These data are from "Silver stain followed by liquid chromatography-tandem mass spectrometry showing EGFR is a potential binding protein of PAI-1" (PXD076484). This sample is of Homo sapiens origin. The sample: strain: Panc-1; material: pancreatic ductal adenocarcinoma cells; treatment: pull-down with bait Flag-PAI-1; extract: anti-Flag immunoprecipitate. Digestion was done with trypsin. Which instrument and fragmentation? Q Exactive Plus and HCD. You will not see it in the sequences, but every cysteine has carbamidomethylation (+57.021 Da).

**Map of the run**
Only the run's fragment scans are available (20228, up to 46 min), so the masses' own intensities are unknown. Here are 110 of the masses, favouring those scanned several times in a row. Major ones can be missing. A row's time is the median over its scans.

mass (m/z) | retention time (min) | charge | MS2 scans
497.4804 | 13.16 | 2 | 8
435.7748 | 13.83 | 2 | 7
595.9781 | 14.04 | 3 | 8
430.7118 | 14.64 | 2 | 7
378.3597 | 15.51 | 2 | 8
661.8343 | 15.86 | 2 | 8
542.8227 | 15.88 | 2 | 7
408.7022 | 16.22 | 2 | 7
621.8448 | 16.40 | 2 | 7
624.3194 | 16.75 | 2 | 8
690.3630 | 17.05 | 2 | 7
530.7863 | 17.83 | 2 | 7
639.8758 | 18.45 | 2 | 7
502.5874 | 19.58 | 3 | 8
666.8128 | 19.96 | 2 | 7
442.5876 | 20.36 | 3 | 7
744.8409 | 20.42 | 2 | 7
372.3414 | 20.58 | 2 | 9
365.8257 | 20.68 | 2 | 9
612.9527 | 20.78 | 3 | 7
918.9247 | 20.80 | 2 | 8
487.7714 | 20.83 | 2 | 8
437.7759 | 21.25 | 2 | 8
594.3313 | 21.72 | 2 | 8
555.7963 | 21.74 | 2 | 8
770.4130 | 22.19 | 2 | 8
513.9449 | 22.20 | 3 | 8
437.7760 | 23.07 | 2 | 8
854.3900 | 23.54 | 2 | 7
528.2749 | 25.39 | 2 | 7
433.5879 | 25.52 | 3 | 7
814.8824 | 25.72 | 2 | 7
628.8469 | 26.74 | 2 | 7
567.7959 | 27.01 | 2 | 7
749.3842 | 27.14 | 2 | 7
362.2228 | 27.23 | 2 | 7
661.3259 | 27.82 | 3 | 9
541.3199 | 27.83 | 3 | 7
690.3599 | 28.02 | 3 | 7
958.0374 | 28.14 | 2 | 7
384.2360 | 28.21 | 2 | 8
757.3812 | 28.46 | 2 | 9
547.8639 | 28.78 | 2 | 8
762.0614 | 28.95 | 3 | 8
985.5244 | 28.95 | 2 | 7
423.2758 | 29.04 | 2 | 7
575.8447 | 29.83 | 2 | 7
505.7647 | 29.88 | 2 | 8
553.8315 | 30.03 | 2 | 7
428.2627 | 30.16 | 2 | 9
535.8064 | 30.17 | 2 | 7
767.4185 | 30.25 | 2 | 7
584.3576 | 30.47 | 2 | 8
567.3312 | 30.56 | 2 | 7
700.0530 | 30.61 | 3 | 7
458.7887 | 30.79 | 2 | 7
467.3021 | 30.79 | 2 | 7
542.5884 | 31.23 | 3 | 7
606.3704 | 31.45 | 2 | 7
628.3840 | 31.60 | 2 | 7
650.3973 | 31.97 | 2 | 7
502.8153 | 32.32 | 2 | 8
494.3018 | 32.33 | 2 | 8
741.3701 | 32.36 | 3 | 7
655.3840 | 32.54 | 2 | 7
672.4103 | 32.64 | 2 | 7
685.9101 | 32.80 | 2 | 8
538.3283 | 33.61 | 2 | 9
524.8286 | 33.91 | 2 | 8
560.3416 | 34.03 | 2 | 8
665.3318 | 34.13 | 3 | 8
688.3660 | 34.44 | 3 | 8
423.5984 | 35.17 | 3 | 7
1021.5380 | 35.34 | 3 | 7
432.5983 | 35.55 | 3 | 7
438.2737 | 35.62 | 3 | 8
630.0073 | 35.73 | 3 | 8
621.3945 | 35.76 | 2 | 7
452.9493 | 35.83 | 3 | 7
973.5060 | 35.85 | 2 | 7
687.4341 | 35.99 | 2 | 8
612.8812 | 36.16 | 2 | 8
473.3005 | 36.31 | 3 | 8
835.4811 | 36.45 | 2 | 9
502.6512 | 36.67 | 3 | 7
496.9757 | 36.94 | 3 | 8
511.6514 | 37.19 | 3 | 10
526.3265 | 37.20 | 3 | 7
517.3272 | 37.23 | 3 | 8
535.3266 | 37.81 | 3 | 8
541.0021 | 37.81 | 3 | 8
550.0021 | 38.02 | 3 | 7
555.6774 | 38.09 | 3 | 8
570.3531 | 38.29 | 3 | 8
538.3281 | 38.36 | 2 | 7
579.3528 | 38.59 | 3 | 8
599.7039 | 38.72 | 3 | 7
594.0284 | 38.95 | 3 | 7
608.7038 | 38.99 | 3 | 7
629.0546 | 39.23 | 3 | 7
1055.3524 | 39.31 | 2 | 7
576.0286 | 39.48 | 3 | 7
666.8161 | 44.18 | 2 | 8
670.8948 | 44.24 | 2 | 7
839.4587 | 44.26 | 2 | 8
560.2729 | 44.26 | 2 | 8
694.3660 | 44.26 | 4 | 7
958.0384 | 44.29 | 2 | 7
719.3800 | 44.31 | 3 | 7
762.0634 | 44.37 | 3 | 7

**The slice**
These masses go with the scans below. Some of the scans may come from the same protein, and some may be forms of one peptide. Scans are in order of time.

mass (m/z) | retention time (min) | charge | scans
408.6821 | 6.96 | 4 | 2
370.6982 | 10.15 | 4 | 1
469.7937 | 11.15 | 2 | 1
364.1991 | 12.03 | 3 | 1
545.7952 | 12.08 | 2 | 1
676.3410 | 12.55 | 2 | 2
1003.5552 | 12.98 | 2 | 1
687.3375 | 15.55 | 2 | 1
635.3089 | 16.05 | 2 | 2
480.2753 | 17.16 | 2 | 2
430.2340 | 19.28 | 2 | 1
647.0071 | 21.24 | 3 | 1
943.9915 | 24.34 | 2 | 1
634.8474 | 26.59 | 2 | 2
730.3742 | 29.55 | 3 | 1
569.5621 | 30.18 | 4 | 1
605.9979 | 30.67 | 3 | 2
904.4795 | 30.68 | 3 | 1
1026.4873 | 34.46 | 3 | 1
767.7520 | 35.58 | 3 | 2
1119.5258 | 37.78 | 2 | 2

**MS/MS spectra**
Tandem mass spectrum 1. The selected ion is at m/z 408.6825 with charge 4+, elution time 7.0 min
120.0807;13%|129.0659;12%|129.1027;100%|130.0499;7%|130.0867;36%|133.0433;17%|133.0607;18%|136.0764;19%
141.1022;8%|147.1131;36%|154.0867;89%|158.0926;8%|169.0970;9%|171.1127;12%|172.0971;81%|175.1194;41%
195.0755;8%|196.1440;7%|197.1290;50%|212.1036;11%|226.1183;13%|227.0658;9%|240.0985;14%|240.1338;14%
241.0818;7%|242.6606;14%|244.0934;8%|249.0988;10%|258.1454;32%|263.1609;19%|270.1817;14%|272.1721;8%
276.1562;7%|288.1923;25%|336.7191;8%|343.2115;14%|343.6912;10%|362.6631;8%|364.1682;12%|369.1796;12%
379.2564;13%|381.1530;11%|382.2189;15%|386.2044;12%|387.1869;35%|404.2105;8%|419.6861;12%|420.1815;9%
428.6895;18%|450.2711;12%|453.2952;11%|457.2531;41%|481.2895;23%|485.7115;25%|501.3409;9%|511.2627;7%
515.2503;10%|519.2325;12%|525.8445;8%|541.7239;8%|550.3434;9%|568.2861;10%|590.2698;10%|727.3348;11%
Assigned peaks: 147.1131: y1 +K | 276.1562: y2 +E | 404.2105: y3 +Q | 244.0934: b2 +DQ | 381.1530: b3 +H | 428.6895: b7++ | 485.7115: b8++ +N | 129.1027: y1-H2O | 130.0867: y1-NH3 | 258.1454: y2-H2O | 386.2044: y3-H2O | 387.1869: y3-NH3 | 515.2503: y4-H2O | 227.0658: b2-NH3 | 362.6631: b6-NH3++ | 419.6861: b7-H2O++ | 541.7239: b9-NH3++ | 120.0807: imm(F)
Matches:
* DQHFRGDNEEQEK (very strong)

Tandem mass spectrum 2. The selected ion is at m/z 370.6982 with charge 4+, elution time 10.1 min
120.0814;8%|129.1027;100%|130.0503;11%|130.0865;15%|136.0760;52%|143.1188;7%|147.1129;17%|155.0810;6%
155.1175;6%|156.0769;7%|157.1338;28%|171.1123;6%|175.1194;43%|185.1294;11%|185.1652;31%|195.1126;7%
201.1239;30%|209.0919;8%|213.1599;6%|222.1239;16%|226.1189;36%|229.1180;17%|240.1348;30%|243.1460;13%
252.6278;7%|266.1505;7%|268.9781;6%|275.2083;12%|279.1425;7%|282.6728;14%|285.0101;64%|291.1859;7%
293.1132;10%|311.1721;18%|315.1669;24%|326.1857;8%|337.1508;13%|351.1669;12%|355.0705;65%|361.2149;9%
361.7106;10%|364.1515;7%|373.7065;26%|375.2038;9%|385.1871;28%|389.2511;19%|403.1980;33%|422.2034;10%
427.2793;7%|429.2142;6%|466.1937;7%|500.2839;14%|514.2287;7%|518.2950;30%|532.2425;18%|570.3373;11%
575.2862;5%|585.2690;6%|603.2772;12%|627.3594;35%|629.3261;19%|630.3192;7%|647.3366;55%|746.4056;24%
Assigned peaks: 147.1129: y1 +K | 275.2083: y2 +K | 389.2511: y3 +N | 518.2950: y4 +E | 647.3366: y5 +E | 746.4056: y6 +V | 373.7065: y6++ | 129.1027: y1-H2O | 130.0865: y1-NH3 | 500.2839: y4-H2O | 629.3261: y5-H2O | 315.1669: y5-H2O++ | 240.1348: b2-H2O | 403.1980: b3-H2O | 532.2425: b4-H2O | 364.1515: internal YEA | 136.0760: imm(Y)
Matches:
* EKYEAIVEENKK (very strong)

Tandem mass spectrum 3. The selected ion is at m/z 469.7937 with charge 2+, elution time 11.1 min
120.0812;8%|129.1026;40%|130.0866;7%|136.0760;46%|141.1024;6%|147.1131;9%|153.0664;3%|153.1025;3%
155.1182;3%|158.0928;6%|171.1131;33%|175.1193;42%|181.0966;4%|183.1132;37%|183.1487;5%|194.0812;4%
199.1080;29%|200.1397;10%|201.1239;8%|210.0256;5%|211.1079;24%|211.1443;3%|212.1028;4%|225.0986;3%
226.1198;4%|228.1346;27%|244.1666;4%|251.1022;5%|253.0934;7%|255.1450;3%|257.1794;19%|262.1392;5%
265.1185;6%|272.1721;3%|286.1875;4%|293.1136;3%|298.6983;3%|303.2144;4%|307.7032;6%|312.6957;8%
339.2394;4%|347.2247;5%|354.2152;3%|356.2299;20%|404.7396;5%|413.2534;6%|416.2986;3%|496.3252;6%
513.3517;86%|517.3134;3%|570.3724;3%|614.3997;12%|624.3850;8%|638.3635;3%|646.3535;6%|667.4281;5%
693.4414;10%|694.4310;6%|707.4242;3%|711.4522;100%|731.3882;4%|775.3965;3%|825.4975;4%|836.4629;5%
Assigned peaks: 175.1193: y1 +R | 303.2144: y2 +K | 416.2986: y3 +I | 513.3517: y4 +P | 257.1794: y4++ | 614.3997: y5 +T | 307.7032: y5++ | 711.4522: y6 +P | 356.2299: y6++ | 825.4975: y7 +N | 413.2534: y7++ | 228.1346: b2 +LN | 158.0928: y1-NH3 | 286.1875: y2-NH3 | 496.3252: y4-NH3 | 298.6983: y5-H2O++ | 693.4414: y6-H2O | 694.4310: y6-NH3 | 347.2247: y6-H2O++ | 404.7396: y7-NH3++ | 211.1079: b2-NH3 | 200.1397: a2 | 171.1131: internal PT-CO | 181.0966: internal PT-H2O | 183.1487: internal PI-CO | 199.1080: internal PT | 211.1443: internal PI | 212.1028: internal NP | 339.2394: internal PIK
Matches:
* LNPTPIKR (very strong)

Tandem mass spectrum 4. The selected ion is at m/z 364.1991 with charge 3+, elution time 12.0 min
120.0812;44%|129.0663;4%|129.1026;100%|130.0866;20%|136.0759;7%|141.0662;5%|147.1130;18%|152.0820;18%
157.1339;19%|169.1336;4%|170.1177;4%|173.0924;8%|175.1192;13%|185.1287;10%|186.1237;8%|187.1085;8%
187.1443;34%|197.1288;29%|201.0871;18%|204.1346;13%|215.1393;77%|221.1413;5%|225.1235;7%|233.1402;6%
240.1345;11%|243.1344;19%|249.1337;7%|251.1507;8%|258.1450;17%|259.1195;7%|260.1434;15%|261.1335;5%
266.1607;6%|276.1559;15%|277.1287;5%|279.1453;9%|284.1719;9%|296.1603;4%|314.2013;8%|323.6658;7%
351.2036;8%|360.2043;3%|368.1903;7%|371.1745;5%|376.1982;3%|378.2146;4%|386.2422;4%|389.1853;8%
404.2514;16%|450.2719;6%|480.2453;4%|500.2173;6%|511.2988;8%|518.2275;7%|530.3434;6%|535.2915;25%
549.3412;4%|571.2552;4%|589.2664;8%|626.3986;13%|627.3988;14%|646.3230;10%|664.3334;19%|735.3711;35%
Assigned peaks: 147.1130: y1 +K | 276.1559: y2 +E | 404.2514: y3 +K | 535.2915: y4 +M | 664.3334: y5 +E | 735.3711: y6 +A | 368.1903: y6++ | 243.1344: b2 +LE | 129.1026: y1-H2O | 130.0866: y1-NH3 | 258.1450: y2-H2O | 386.2422: y3-H2O | 646.3230: y5-H2O | 323.6658: y5-H2O++ | 480.2453: y8-H2O++ | 225.1235: b2-H2O | 215.1393: a2 | 371.1745: internal EMK-H2O | 389.1853: internal EMK | 518.2275: internal EMKE
Matches:
* LELAEMKEK (very strong)

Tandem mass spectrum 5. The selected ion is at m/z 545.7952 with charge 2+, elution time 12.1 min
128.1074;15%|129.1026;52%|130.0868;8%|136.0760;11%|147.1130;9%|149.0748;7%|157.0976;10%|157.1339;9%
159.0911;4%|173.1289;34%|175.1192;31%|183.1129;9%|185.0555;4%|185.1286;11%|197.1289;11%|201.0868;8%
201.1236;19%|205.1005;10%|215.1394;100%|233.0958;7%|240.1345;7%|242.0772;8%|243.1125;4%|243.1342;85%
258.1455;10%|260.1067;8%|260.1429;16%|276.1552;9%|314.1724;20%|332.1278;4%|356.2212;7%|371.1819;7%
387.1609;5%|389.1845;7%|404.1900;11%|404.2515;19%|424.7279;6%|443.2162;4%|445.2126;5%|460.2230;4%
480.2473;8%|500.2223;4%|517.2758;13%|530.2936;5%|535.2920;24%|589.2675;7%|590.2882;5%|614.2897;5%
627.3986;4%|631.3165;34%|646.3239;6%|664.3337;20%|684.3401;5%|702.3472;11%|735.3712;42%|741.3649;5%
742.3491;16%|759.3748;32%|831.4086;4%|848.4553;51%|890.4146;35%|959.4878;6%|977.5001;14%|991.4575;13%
Same neutral mass as scan 4, at another charge and at about the same time. The peaks in common include scan 4's b2, y1, y2, y3, y4, y5 and y6.
Assigned peaks: 147.1130: y1 +K | 276.1552: y2 +E | 404.2515: y3 +K | 535.2920: y4 +M | 664.3337: y5 +E | 735.3712: y6 +A | 848.4553: y7 +L | 424.7279: y7++ | 977.5001: y8 +E | 243.1342: b2 +LE | 356.2212: b3 +L | 129.1026: y1-H2O | 130.0868: y1-NH3 | 258.1455: y2-H2O | 517.2758: y4-H2O | 646.3239: y5-H2O | 959.4878: y8-H2O | 480.2473: y8-H2O++ | 215.1394: a2 | 157.1339: internal LA-CO | 185.1286: internal LA | 201.0868: internal AE | 260.1429: internal MK | 314.1724: internal ELA | 332.1278: internal AEM | 389.1845: internal EMK | 443.2162: internal ELAE | 445.2126: internal LAEM
Matches:
* LELAEMKEK (very strong)
Probable second peptide in the scan: VTMQNLNDR/2 at m/z 545.77, with 175.1192: y1 | 201.1236: b2 | 404.1900: y3 | 460.2230: b4 | 631.3165: y5 | 759.3748: y6 | 890.4146: y7 | 991.4575: y8

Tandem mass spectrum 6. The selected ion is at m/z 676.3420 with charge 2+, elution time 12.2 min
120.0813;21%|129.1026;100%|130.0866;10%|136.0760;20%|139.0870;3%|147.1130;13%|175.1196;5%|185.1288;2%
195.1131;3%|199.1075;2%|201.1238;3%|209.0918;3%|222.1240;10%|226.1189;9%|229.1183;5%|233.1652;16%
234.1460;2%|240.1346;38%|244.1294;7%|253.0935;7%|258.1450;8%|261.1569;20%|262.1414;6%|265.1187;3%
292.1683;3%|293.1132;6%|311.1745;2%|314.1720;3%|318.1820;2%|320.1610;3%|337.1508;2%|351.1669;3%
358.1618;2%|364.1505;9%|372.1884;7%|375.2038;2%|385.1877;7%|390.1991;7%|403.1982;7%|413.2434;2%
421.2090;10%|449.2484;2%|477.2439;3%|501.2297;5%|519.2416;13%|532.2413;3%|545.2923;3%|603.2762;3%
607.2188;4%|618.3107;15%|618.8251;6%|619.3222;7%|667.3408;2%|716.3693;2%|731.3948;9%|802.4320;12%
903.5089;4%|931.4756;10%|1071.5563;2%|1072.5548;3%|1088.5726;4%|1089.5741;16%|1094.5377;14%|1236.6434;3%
Relative to scan 2, this peptide measures about 128.09 Da lighter. The peaks in common include that scan's y1. Shifted by that mass: that scan's y3 to 261.1569 (y2 here), y4 to 390.1991 (y3 here), y5 to 519.2416 (y4 here), y6 to 618.3107 (y5 here).
Assigned peaks: 147.1130: y1 +K | 261.1569: y2 +N | 390.1991: y3 +E | 519.2416: y4 +E | 618.3107: y5 +V | 731.3948: y6 +I | 802.4320: y7 +A | 931.4756: y8 +E | 1094.5377: y9 +Y | 258.1450: b2 +EK | 421.2090: b3 +Y | 129.1026: y1-H2O | 130.0866: y1-NH3 | 244.1294: y2-NH3 | 372.1884: y3-H2O | 501.2297: y4-H2O | 240.1346: b2-H2O | 403.1982: b3-H2O | 532.2413: b4-H2O | 716.3693: b6-H2O | 667.3408: precursor-H2O++ | 185.1288: internal AI | 201.1238: internal VE-CO | 229.1183: internal VE | 265.1187: internal YE-CO | 292.1683: internal KY | 293.1132: internal YE | 314.1720: internal EAI | 358.1618: internal VEE | 364.1505: internal YEA | 413.2434: internal EAIV | 136.0760: imm(Y)
Matches:
* EKYEAIVEENK (very strong)

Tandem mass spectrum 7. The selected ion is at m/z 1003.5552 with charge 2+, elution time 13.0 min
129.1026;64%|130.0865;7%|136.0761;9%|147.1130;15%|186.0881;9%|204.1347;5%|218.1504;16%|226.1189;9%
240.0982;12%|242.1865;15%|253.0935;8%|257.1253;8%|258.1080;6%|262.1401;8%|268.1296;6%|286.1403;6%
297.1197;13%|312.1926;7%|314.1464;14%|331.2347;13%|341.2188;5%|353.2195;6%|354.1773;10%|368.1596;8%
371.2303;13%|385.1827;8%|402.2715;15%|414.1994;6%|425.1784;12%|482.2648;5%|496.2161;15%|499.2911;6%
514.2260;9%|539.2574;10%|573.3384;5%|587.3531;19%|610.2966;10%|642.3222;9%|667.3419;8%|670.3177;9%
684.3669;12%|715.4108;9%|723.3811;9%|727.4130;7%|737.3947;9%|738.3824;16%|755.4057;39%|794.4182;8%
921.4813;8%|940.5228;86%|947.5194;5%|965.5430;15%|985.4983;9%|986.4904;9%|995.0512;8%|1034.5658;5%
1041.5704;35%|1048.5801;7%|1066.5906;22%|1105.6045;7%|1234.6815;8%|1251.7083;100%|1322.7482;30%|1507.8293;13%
Assigned peaks: 147.1130: y1 +K | 218.1504: y2 +A | 331.2347: y3 +L | 402.2715: y4 +A | 587.3531: y6 +GQ | 715.4108: y7 +Q | 940.5228: y9 +PQ | 1041.5704: y10 +T | 1251.7083: y12 +PI | 1322.7482: y13 +A | 1507.8293: y15 +GQ | 242.1865: b2 +LK | 371.2303: b3 +E | 499.2911: b4 +Q | 684.3669: b6 +GQ | 755.4057: b7 +A | 965.5430: b9 +PI | 1066.5906: b10 +T | 129.1026: y1-H2O | 130.0865: y1-NH3 | 1234.6815: y12-NH3 | 353.2195: b3-H2O | 482.2648: b4-NH3 | 667.3419: b6-NH3 | 737.3947: b7-H2O | 738.3824: b7-NH3 | 1048.5801: b10-H2O | 794.4182: b15-NH3++ | 727.4130: a7 | 995.0512: precursor-NH3++ | 186.0881: internal QG | 226.1189: internal PQ | 240.0982: internal EQ-H2O | 257.1253: internal QQ | 258.1080: internal EQ | 312.1926: internal PIT | 314.1464: internal QGQ | 354.1773: internal PQQ | 385.1827: internal QGQA | 539.2574: internal PQQGQ | 610.2966: internal PQQGQA
Matches:
* LKEQGQAPITPQQGQALAK (very strong)

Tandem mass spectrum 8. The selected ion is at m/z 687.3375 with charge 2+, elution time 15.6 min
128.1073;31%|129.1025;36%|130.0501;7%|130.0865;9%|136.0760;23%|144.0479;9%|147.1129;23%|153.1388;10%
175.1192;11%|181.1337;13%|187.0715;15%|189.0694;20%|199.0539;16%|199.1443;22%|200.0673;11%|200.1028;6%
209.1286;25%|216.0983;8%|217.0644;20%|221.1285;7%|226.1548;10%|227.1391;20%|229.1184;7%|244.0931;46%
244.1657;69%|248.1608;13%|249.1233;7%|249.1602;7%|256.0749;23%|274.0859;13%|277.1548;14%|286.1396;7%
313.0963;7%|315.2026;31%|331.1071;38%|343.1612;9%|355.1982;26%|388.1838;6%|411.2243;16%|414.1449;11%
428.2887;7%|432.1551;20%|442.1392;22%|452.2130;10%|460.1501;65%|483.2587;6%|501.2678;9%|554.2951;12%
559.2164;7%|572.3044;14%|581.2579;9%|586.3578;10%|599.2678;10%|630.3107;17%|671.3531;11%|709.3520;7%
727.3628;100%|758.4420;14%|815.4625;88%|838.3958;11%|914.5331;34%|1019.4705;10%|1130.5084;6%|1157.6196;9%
Assigned peaks: 147.1129: y1 +K | 630.3107: y5 | 727.3628: y6 +P | 1019.4705: y8 +YE | 227.1391: b2 +[+42.0106]-LA | 355.1982: b3 +Q | 129.1025: y1-H2O | 130.0865: y1-NH3 | 709.3520: y6-H2O | 838.3958: y7-H2O | 1130.5084: y9-NH3 | 209.1286: b2-H2O | 128.1073: a1 | 199.1443: a2 | 452.2130: internal EPPQ | 581.2579: internal PPQEE | 136.0760: imm(Y)
Matches:
* [+42.0106]-LAQYEPPQEEK (strong)

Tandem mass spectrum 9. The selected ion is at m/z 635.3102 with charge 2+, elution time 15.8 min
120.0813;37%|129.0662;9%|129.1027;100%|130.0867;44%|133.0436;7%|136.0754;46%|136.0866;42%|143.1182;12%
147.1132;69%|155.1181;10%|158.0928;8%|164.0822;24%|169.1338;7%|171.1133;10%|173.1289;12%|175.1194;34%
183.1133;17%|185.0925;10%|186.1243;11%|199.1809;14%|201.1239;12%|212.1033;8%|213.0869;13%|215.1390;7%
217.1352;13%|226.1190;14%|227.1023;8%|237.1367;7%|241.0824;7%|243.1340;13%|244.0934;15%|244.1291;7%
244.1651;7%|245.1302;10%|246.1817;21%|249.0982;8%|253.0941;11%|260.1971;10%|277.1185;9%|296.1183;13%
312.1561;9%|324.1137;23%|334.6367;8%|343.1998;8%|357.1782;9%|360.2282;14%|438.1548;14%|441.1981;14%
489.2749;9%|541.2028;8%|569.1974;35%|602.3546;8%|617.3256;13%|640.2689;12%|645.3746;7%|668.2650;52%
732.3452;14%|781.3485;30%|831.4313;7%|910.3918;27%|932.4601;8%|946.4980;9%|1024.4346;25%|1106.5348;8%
Assigned peaks: 147.1132: y1 +K | 246.1817: y2 +V | 360.2282: y3 +N | 602.3546: y5 +LE | 946.4980: y8 +NMV | 1106.5348: y9 +C | 164.0822: b1 +[+26.0157]-H | 324.1137: b2 +C | 438.1548: b3 +N | 569.1974: b4 +M | 668.2650: b5 +V | 334.6367: b5++ | 781.3485: b6 +L | 910.3918: b7 +E | 1024.4346: b8 +N | 129.1027: y1-H2O | 130.0867: y1-NH3 | 343.1998: y3-NH3 | 136.0866: a1 | 296.1183: a2 | 541.2028: a4 | 640.2689: a5 | 215.1390: internal LE-CO | 243.1340: internal LE | 244.0934: internal EN | 357.1782: internal LEN | 133.0436: imm(C(cam))
Matches:
* [+26.0157]-HCNMVLENVK (strong)

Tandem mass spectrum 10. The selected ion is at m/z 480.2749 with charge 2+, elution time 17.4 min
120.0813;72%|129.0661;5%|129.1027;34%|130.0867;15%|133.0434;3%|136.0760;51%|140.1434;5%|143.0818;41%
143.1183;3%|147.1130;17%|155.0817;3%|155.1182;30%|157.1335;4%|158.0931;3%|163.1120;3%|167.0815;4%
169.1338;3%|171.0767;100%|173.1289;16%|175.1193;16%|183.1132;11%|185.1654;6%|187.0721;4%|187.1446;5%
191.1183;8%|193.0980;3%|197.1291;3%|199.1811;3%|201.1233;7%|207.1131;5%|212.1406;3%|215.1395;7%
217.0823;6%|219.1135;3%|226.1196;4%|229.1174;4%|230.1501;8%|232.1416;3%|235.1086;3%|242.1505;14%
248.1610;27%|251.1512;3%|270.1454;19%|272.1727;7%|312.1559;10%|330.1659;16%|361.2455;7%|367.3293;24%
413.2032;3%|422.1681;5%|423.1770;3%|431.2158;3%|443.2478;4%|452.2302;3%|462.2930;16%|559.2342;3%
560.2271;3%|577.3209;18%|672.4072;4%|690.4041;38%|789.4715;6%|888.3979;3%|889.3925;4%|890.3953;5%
Assigned peaks: 147.1130: y1 +K | 248.1610: y2 +T | 361.2455: y3 +L | 462.2930: y4 +T | 577.3209: y5 +D | 690.4041: y6 +L | 789.4715: y7 +V | 171.0767: b2 +[+26.0157]-SG | 270.1454: b3 +V | 129.1027: y1-H2O | 130.0867: y1-NH3 | 230.1501: y2-H2O | 143.0818: a2 | 242.1505: a3 | 187.1446: internal TL-CO | 197.1291: internal TL-H2O | 201.1233: internal LD-CO | 215.1395: internal TL | 217.0823: internal DT | 229.1174: internal LD | 312.1559: internal LDT-H2O | 330.1659: internal LDT | 431.2158: internal DTLT | 443.2478: internal LDTL
Matches:
* [+26.0157]-SGVLDTLTK (moderate)

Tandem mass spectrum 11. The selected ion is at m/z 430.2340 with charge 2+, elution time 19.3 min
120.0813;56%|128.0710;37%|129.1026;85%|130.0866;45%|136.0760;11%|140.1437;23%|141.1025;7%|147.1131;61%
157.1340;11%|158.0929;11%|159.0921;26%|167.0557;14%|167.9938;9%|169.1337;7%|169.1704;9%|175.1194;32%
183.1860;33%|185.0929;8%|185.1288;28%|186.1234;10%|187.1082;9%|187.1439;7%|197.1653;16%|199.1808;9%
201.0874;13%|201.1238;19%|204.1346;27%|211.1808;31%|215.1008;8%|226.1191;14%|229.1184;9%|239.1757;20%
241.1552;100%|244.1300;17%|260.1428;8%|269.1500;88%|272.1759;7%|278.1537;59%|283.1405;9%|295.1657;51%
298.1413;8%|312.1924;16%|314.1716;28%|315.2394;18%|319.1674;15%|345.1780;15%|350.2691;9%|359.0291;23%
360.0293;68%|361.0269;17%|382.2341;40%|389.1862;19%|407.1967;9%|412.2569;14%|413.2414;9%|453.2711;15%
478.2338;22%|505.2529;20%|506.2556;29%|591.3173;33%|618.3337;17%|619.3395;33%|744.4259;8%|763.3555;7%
Assigned peaks: 147.1131: y1 +K | 278.1537: y2 +M | 407.1967: y3 +E | 478.2338: y4 +A | 591.3173: y5 +L | 269.1500: b2 +[+26.0157]-LE | 382.2341: b3 +L | 453.2711: b4 +A | 129.1026: y1-H2O | 130.0866: y1-NH3 | 260.1428: y2-H2O | 389.1862: y3-H2O | 241.1552: a2 | 314.1716: internal ELA
Matches:
* [+26.0157]-LELAEMK (strong)

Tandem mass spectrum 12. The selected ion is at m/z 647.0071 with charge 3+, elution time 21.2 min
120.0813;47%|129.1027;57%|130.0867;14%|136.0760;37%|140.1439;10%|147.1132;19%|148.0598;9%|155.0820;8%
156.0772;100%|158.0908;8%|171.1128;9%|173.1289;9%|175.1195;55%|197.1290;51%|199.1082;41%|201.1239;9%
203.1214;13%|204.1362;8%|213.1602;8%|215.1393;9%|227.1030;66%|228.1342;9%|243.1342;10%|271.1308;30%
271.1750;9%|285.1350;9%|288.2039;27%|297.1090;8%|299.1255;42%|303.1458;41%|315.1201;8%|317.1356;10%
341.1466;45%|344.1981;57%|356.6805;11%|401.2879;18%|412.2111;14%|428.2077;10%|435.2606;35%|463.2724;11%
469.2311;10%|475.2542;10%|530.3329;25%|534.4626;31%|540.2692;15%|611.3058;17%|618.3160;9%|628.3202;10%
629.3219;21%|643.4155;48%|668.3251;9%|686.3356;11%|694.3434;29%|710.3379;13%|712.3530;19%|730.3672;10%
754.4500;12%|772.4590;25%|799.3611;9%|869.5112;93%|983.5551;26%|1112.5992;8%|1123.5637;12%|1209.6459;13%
Assigned peaks: 175.1195: y1 +R | 288.2039: y2 +L | 401.2879: y3 +L | 530.3329: y4 +E | 643.4155: y5 +I | 772.4590: y6 +E | 869.5112: y7 +P | 435.2606: y7++ | 983.5551: y8 +N | 1112.5992: y9 +E | 1209.6459: y10 +P | 317.1356: b2 +[+42.0106]-HH | 629.3219: b6 | 730.3672: b7 +T | 158.0908: y1-NH3 | 271.1750: y2-NH3 | 754.4500: y6-H2O | 299.1255: b2-H2O | 412.2111: b3-H2O | 469.2311: b4-H2O | 540.2692: b5-H2O | 611.3058: b6-H2O | 712.3530: b7-H2O | 356.6805: b7-H2O++ | 341.1466: internal PEN
Matches:
* [+42.0106]-HHLGAATPENPEIELLR (strong)

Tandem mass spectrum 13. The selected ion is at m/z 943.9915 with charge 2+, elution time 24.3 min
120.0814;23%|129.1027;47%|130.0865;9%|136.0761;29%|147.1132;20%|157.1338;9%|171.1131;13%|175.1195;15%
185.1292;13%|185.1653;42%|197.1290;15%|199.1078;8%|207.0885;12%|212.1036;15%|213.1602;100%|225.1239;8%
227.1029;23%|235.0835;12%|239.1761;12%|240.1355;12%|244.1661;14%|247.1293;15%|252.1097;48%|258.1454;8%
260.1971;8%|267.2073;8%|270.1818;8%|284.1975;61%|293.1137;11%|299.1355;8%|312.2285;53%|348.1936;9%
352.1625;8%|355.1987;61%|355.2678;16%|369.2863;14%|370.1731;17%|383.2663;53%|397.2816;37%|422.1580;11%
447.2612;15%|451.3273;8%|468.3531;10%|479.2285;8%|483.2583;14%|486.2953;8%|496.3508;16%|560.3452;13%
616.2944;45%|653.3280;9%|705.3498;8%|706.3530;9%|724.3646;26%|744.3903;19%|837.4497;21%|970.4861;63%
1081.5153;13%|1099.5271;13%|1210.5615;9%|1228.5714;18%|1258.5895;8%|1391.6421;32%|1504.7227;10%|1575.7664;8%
Assigned peaks: 247.1293: y2 +LD | 616.2944: y6 | 744.3903: y7 +K | 970.4861: y9 +PE | 1099.5271: y10 +E | 1228.5714: y11 +E | 1391.6421: y12 +Y | 1504.7227: y13 +L | 1575.7664: y14 +A | 213.1602: b2 +VL | 312.2285: b3 +V | 383.2663: b4 +A | 496.3508: b5 +L | 1081.5153: y10-H2O | 1210.5615: y11-H2O | 185.1653: a2 | 468.3531: a5 | 157.1338: internal AL-CO | 171.1131: internal VA | 185.1292: internal AL | 199.1078: internal EP-CO | 212.1036: internal PN | 227.1029: internal EP | 240.1355: internal EK-H2O | 258.1454: internal EK | 284.1975: internal LVA | 293.1137: internal YE | 299.1355: internal PNS | 348.1936: internal ALY | 355.1987: internal PEK | 370.1731: internal PNSA | 397.2816: internal LVAL | 422.1580: internal YEE | 447.2612: internal VALY | 483.2583: internal PNSAL | 653.3280: internal PEKPNS | 136.0761: imm(Y)
Matches:
* VLVALYEEPEKPNSALD (very strong)

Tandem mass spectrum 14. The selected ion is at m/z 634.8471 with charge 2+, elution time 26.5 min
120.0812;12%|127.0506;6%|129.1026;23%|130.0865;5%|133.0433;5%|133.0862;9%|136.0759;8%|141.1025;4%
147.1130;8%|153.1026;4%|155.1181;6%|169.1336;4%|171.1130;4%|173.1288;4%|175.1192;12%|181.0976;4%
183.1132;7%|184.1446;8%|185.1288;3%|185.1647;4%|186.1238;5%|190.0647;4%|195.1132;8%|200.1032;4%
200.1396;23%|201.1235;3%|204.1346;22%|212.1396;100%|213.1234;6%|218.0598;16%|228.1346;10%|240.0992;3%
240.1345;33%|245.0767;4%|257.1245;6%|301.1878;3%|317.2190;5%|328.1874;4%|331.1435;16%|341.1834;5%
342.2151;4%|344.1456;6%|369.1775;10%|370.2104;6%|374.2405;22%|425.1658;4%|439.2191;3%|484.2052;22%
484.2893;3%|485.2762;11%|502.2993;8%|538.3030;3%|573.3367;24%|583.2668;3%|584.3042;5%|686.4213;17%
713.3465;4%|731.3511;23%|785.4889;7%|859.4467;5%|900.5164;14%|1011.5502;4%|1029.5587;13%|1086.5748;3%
Assigned peaks: 147.1130: y1 +K | 171.1130: b2 +VA | 228.1346: b3 +G | 485.2762: b6 +ASV | 129.1026: y1-H2O | 130.0865: y1-NH3 | 153.1026: b2-H2O | 538.3030: b7-H2O | 200.1396: a3
Matches:
* VAGASVAPSPAVDK (very weak)

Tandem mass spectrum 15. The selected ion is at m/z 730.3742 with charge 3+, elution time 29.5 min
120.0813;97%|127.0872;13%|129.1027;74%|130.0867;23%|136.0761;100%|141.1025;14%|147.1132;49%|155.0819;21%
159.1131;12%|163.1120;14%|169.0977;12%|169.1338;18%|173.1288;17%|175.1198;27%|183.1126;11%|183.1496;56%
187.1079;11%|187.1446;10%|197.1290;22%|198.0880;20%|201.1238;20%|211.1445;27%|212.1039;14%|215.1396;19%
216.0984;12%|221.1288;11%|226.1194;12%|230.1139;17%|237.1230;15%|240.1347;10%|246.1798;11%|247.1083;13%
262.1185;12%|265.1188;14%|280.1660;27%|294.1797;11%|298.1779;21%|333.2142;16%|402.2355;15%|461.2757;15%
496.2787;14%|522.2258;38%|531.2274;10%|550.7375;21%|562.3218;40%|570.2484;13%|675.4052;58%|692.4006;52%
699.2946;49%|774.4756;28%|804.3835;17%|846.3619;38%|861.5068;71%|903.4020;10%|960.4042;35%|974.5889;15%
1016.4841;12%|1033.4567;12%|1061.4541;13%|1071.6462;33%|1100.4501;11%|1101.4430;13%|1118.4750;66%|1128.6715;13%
Assigned peaks: 147.1132: y1 +K | 246.1798: y2 +V | 333.2142: y3 +S | 461.2757: y4 +Q | 562.3218: y5 +T | 675.4052: y6 +L | 774.4756: y7 +V | 861.5068: y8 +S | 974.5889: y9 +L | 1071.6462: y10 +P | 1128.6715: y11 +G | 570.2484: b4 | 699.2946: b5 +E | 846.3619: b6 +F | 960.4042: b7 +N | 1061.4541: b8 +T | 531.2274: b8++ | 1118.4750: b9 +G | 129.1027: y1-H2O | 130.0867: y1-NH3 | 212.1039: b3-H2O++ | 522.2258: b8-H2O++ | 1100.4501: b9-H2O | 1101.4430: b9-NH3 | 550.7375: b9-H2O++ | 1033.4567: a8 | 127.0872: internal GP-CO | 155.0819: internal GP | 159.1131: internal SV-CO | 169.0977: internal SV-H2O | 173.1288: internal LS-CO | 183.1126: internal LS-H2O | 183.1496: internal PL-CO | 187.1079: internal SV | 187.1446: internal LT-CO | 197.1290: internal LT-H2O | 198.0880: internal NT-H2O | 201.1238: internal LS | 211.1445: internal PL | 215.1396: internal LT | 216.0984: internal NT | 230.1139: internal TQ | 262.1185: internal FN | 280.1660: internal PLS-H2O | 298.1779: internal PLS | 120.0813: imm(F)
Matches:
* [+26.0157]-REEEEFNTGPLSVLTQSVK (moderate)

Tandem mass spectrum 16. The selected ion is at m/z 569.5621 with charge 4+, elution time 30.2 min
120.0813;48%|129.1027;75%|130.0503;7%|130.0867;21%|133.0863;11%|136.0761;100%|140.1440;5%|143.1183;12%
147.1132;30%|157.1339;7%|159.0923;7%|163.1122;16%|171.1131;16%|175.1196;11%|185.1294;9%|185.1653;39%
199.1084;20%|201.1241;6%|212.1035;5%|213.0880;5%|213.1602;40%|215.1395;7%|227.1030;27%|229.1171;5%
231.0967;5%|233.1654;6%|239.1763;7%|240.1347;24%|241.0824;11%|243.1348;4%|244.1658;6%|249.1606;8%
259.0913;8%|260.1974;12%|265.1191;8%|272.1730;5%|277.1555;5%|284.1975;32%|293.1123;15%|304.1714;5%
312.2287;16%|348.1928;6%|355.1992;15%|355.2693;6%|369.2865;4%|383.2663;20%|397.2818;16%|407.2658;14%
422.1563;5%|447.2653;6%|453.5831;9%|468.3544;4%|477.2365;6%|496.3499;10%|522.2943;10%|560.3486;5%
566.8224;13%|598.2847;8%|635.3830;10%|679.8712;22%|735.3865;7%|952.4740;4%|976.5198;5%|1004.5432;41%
Against scan 13, this peptide measures about 388.25 Da heavier. Shared peaks include that scan's b2, b3, b4 and b5. Shifted by that mass: scan 13's y2 to 635.3830 (y5 here), y6 to 1004.5432 (y9 here).
Assigned peaks: 147.1132: y1 +K | 260.1974: y2 +L | 407.2658: y3 +F | 522.2943: y4 +D | 635.3830: y5 +L | 1004.5432: y9 | 566.8224: y10++ +K | 679.8712: y12++ +PE | 453.5831: y12+++ | 213.1602: b2 +VL | 312.2287: b3 +V | 383.2663: b4 +A | 496.3499: b5 +L | 129.1027: y1-H2O | 130.0867: y1-NH3 | 735.3865: y13-H2O++ | 185.1653: a2 | 355.2693: a4 | 468.3544: a5 | 143.1183: internal VA-CO | 157.1339: internal AL-CO | 171.1131: internal VA | 185.1294: internal AL | 199.1084: internal EP-CO | 201.1241: internal LD-CO | 212.1035: internal PN | 227.1030: internal EP | 229.1171: internal LD | 231.0967: internal EE-CO | 241.0824: internal EE-H2O | 249.1606: internal LY-CO | 259.0913: internal EE | 265.1191: internal YE-CO | 277.1555: internal LY | 284.1975: internal LVA | 293.1123: internal YE | 348.1928: internal ALY | 355.1992: internal PEK | 397.2818: internal LVAL | 422.1563: internal YEE | 477.2365: internal ALYE | 598.2847: internal PNSALD | 120.0813: imm(F) | 136.0761: imm(Y)
Matches:
* VLVALYEEPEKPNSALDFLK (very strong)

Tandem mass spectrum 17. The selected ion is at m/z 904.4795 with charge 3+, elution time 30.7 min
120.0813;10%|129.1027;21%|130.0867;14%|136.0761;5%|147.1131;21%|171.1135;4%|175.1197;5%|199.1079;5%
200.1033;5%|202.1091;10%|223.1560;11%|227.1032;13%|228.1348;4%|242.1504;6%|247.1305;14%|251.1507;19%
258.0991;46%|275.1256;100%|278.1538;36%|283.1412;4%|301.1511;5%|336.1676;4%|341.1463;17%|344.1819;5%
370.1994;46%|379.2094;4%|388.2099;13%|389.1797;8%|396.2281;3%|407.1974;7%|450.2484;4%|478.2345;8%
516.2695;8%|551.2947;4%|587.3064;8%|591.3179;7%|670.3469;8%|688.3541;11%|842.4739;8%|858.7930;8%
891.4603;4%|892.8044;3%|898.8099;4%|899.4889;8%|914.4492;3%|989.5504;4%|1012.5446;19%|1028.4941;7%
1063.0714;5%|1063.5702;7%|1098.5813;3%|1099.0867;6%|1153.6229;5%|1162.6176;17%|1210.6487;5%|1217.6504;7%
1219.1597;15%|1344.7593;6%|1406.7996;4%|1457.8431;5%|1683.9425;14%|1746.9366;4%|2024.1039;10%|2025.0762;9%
Against scan 11, the neutral mass is about 1851.96 Da heavier. Recurring here: scan 11's y1, y2, y3, y4 and y5.
Assigned peaks: 147.1131: y1 +K | 278.1538: y2 +M | 407.1974: y3 +E | 478.2345: y4 +A | 591.3179: y5 +L | 989.5504: y8 +RLE | 1344.7593: y11 +ELL | 1457.8431: y12 +I | 1683.9425: y14 +PE | 842.4739: y14++ | 899.4889: y15++ +N | 1012.5446: y17++ +PE | 1063.0714: y18++ +T | 1098.5813: y19++ +A | 1162.6176: y21++ +GA | 1219.1597: y22++ +L | 858.7930: y23+++ +H | 275.1256: b2 +HH | 388.2099: b3 +L | 516.2695: b5 +GA | 587.3064: b6 +A | 688.3541: b7 +T | 914.4492: b9 +PE | 1028.4941: b10 +N | 1217.6504: b22++ | 129.1027: y1-H2O | 130.0867: y1-NH3 | 1210.6487: y22-NH3++ | 370.1994: b3-H2O | 670.3469: b7-H2O | 247.1305: a2 | 898.8099: precursor-NH3+++ | 171.1135: internal LG | 199.1079: internal TP | 200.1033: internal GAA | 223.1560: internal HL-CO | 227.1032: internal PE | 242.1504: internal LGA | 251.1507: internal HL | 301.1511: internal GAAT | 341.1463: internal PEN | 379.2094: internal HLGA | 1063.5702: y18++ isotope | 1099.0867: y19++ isotope
Matches:
* HHLGAATPENPEIELLRLELAEMK (very strong)

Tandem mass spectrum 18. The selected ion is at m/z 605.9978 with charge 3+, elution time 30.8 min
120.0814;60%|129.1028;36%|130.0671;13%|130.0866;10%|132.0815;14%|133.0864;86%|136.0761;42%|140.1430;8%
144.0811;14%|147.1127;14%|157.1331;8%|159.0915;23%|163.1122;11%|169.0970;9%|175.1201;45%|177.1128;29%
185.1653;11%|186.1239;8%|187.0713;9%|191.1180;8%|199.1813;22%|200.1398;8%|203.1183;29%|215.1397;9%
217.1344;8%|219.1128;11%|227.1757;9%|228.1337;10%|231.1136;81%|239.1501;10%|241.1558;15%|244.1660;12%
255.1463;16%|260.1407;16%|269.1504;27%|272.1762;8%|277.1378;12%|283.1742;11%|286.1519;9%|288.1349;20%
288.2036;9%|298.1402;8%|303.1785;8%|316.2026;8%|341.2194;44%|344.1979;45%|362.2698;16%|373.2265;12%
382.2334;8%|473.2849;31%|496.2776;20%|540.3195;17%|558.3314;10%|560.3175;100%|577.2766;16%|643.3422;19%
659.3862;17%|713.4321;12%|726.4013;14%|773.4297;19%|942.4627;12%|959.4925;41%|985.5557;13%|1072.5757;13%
Assigned peaks: 147.1127: y1 +K | 244.1660: y2 +P | 341.2194: y3 +P | 713.4321: y6 +PFK | 269.1504: b2 +[+26.0157]-IE | 382.2334: b3 +I | 496.2776: b4 +N | 643.3422: b5 +F | 129.1028: y1-H2O | 130.0866: y1-NH3 | 241.1558: a2 | 298.1402: internal PAE | 373.2265: internal PFK | 120.0814: imm(F) | 136.0761: imm(Y)
Matches:
* [+26.0157]-IEINFPAEYPFKPPK (strong)

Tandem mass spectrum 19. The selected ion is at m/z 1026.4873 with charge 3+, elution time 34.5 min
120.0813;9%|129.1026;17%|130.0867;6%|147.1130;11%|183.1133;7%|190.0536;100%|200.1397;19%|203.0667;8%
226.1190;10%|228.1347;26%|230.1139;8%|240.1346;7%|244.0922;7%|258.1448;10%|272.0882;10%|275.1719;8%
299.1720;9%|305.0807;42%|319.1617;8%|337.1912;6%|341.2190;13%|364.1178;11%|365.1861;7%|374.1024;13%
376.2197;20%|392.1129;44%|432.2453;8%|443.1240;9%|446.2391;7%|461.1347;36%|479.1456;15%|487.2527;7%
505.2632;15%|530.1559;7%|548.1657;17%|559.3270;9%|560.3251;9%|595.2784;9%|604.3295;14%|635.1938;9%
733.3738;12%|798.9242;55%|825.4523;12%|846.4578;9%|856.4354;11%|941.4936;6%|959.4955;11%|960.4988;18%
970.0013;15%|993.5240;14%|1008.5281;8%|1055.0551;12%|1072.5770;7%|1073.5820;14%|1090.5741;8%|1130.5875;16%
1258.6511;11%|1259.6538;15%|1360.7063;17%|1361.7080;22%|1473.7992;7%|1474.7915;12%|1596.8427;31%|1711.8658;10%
Assigned peaks: 147.1130: y1 +K | 275.1719: y2 +Q | 376.2197: y3 +T | 505.2632: y4 +E | 604.3295: y5 +V | 733.3738: y6 +E | 846.4578: y7 +I | 993.5240: y8 +F | 1130.5875: y9 +H | 1258.6511: y10 +Q | 1596.8427: y13 +PQL | 798.9242: y13++ | 1711.8658: y14 +D | 856.4354: y14++ | 941.4936: y16++ +AV | 970.0013: y17++ +G | 1055.0551: y19++ +GL | 1090.5741: y20++ +A | 190.0536: b1 +[+42.0106]-M[+15.9949] | 305.0807: b2 +D | 392.1129: b3 +S | 479.1456: b4 +S | 129.1026: y1-H2O | 130.0867: y1-NH3 | 258.1448: y2-NH3 | 487.2527: y4-H2O | 374.1024: b3-H2O | 461.1347: b4-H2O | 548.1657: b5-H2O | 635.1938: b6-H2O | 364.1178: a3 | 203.0667: internal DS | 226.1190: internal PQ | 228.1347: internal GLG | 230.1139: internal TQ | 299.1720: internal AGLG | 341.2190: internal LGAV | 120.0813: imm(F) | 1259.6538: y10 isotope
Matches:
* [+42.0106]-M[+15.9949]DSSSSSSAAGLGAVDPQLQHFIEVETQK (very strong)

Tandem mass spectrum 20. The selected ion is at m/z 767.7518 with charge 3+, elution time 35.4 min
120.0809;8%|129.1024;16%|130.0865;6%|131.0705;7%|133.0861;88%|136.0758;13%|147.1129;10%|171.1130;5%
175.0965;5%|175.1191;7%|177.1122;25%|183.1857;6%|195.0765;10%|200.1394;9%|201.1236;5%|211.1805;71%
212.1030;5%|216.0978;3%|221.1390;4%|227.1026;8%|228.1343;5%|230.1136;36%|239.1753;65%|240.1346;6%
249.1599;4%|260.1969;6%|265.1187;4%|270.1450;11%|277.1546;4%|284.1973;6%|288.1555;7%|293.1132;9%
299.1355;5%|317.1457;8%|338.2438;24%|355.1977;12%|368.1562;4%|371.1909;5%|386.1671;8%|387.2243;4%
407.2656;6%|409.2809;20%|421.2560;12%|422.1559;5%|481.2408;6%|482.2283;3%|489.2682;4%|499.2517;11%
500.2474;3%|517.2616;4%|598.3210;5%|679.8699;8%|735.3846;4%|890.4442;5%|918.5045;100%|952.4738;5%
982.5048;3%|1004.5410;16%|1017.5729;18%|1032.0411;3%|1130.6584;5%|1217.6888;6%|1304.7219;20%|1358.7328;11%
Assigned peaks: 147.1129: y1 +K | 260.1969: y2 +L | 407.2656: y3 +F | 1004.5410: y9 | 1358.7328: y12 +PEK | 679.8699: y12++ | 890.4442: y15++ +YEE | 982.5048: y17++ +AL | 1032.0411: y18++ +V | 239.1753: b2 +[+26.0157]-VL | 338.2438: b3 +V | 409.2809: b4 +A | 129.1024: y1-H2O | 130.0865: y1-NH3 | 735.3846: y13-H2O++ | 211.1805: a2 | 284.1973: internal LVA | 299.1355: internal PNS | 355.1977: internal PEK | 422.1559: internal YEE | 489.2682: internal LDFL | 120.0809: imm(F) | 136.0758: imm(Y)
Matches:
* [+26.0157]-VLVALYEEPEKPNSALDFLK (very weak)

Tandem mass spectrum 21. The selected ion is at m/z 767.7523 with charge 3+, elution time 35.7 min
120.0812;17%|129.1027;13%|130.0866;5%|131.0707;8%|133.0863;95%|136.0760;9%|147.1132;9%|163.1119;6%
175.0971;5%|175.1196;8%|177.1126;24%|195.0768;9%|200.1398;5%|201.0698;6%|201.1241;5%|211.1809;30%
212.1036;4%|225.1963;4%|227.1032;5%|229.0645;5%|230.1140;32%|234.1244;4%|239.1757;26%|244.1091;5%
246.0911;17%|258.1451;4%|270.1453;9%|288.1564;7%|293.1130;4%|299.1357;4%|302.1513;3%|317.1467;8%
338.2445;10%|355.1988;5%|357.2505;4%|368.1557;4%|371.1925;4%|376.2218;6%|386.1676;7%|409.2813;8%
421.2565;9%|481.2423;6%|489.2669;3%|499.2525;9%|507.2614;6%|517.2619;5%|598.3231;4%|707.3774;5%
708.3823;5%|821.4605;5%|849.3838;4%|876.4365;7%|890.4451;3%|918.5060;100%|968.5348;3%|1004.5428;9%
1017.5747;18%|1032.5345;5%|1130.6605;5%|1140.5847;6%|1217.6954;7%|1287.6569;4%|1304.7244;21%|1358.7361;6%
Assigned peaks: 147.1132: y1 +K | 1004.5428: y9 | 1358.7361: y12 +PEK | 890.4451: y15++ +YEE | 239.1757: b2 +[+26.0157]-VL | 338.2445: b3 +V | 409.2813: b4 +A | 129.1027: y1-H2O | 130.0866: y1-NH3 | 211.1809: a2 | 120.0812: imm(F) | 136.0760: imm(Y)
Matches:
* [+26.0157]-VLVALYEEPEKPNSALDFLK (weak)

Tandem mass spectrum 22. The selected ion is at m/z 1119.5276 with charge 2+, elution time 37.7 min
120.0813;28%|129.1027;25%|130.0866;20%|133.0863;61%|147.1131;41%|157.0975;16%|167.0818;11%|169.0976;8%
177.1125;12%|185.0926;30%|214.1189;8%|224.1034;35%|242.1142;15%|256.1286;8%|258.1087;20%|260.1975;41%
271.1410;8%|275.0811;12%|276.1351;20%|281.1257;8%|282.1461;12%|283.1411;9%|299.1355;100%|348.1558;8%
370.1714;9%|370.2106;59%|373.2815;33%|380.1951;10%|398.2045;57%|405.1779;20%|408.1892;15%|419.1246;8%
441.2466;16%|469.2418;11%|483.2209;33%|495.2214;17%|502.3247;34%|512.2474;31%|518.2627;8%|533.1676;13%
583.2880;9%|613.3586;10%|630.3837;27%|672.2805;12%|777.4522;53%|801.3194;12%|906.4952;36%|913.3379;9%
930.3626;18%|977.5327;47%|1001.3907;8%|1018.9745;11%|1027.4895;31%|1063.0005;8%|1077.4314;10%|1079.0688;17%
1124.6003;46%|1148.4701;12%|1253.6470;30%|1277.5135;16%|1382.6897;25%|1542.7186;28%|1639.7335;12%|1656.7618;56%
Assigned peaks: 147.1131: y1 +K | 260.1975: y2 +L | 373.2815: y3 +L | 502.3247: y4 +E | 630.3837: y5 +Q | 777.4522: y6 +F | 906.4952: y7 +E | 977.5327: y8 +A | 1124.6003: y9 +F | 1253.6470: y10 +E | 1382.6897: y11 +E | 1542.7186: y12 +C | 1656.7618: y13 +N | 1027.4895: y18++ | 1063.0005: y19++ +A | 185.0926: b2 +[+42.0106]-AA | 282.1461: b3 +P | 483.2209: b6 +SGG | 129.1027: y1-H2O | 130.0866: y1-NH3 | 613.3586: y5-NH3 | 1639.7335: y13-NH3 | 1018.9745: y18-NH3++ | 167.0818: b2-H2O | 408.1892: b5-H2O | 157.0975: a2 | 169.0976: internal AP | 214.1189: internal VN | 224.1034: internal PSG-H2O | 242.1142: internal PSG | 256.1286: internal APS | 258.1087: internal QE | 271.1410: internal GVN | 275.0811: internal NC | 276.1351: internal FQ | 299.1355: internal PSGG | 348.1558: internal EFA | 398.2045: internal PSGGV | 405.1779: internal EFQ | 419.1246: internal CEE | 495.2214: internal FAEF | 512.2474: internal PSGGVN | 518.2627: internal FQEL | 533.1676: internal NCEE | 120.0813: imm(F)
Matches:
* [+42.0106]-AAPSGGVNCEEFAEFQELLK (very strong)

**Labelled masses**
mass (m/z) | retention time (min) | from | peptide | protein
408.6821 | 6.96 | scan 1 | DQHFRGDNEEQEK | NCBP2
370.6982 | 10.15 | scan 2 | EKYEAIVEENKK | MYCBP
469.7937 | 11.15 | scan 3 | LNPTPIKR | RHOG
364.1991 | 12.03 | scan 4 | LELAEMKEK | MYCBP
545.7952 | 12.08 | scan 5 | LELAEMKEK | MYCBP
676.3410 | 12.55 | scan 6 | EKYEAIVEENK | MYCBP
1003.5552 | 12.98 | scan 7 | LKEQGQAPITPQQGQALAK | RHOG
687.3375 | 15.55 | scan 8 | [+42.0106]-LAQYEPPQEEK | MYCBP
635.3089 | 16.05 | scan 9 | [+26.0157]-HCNMVLENVK | SNRPD2
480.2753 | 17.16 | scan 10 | [+26.0157]-SGVLDTLTK (uncertain) | MYCBP, if the peptide is right
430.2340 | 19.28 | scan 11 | [+26.0157]-LELAEMK | MYCBP
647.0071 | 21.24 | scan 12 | [+42.0106]-HHLGAATPENPEIELLR | MYCBP
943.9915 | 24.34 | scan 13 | VLVALYEEPEKPNSALD | MYCBP
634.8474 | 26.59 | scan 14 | VAGASVAPSPAVDK (only a guess) | KDM5C, if the peptide is right
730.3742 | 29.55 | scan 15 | [+26.0157]-REEEEFNTGPLSVLTQSVK (uncertain) | SNRPD2, if the peptide is right
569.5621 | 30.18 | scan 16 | VLVALYEEPEKPNSALDFLK | MYCBP
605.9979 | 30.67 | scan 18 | [+26.0157]-IEINFPAEYPFKPPK | UBE2L3
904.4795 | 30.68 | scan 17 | HHLGAATPENPEIELLRLELAEMK | MYCBP
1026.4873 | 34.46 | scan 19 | [+42.0106]-M[+15.9949]DSSSSSSAAGLGAVDPQLQHFIEVETQK | TIMM8A
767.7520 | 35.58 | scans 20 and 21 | [+26.0157]-VLVALYEEPEKPNSALDFLK (only a guess) | MYCBP, if the peptide is right
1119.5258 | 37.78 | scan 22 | [+42.0106]-AAPSGGVNCEEFAEFQELLK | MIX23

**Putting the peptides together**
- Scans 2, 4, 5, 6, 8, 11, 12, 13, 16 and 17: 9 peptides of c-Myc-binding protein (MYCBP, Q99417). These scans cover residues 30-85 and 90-100 of its 103 residues. Scans 10, 20 and 21 may belong here too.
- Scans 3 and 7: 2 peptides of Rho-related GTP-binding protein RhoG (RHOG, P84095). These scans cover residues 129-147 and 177-184 of its 191 residues.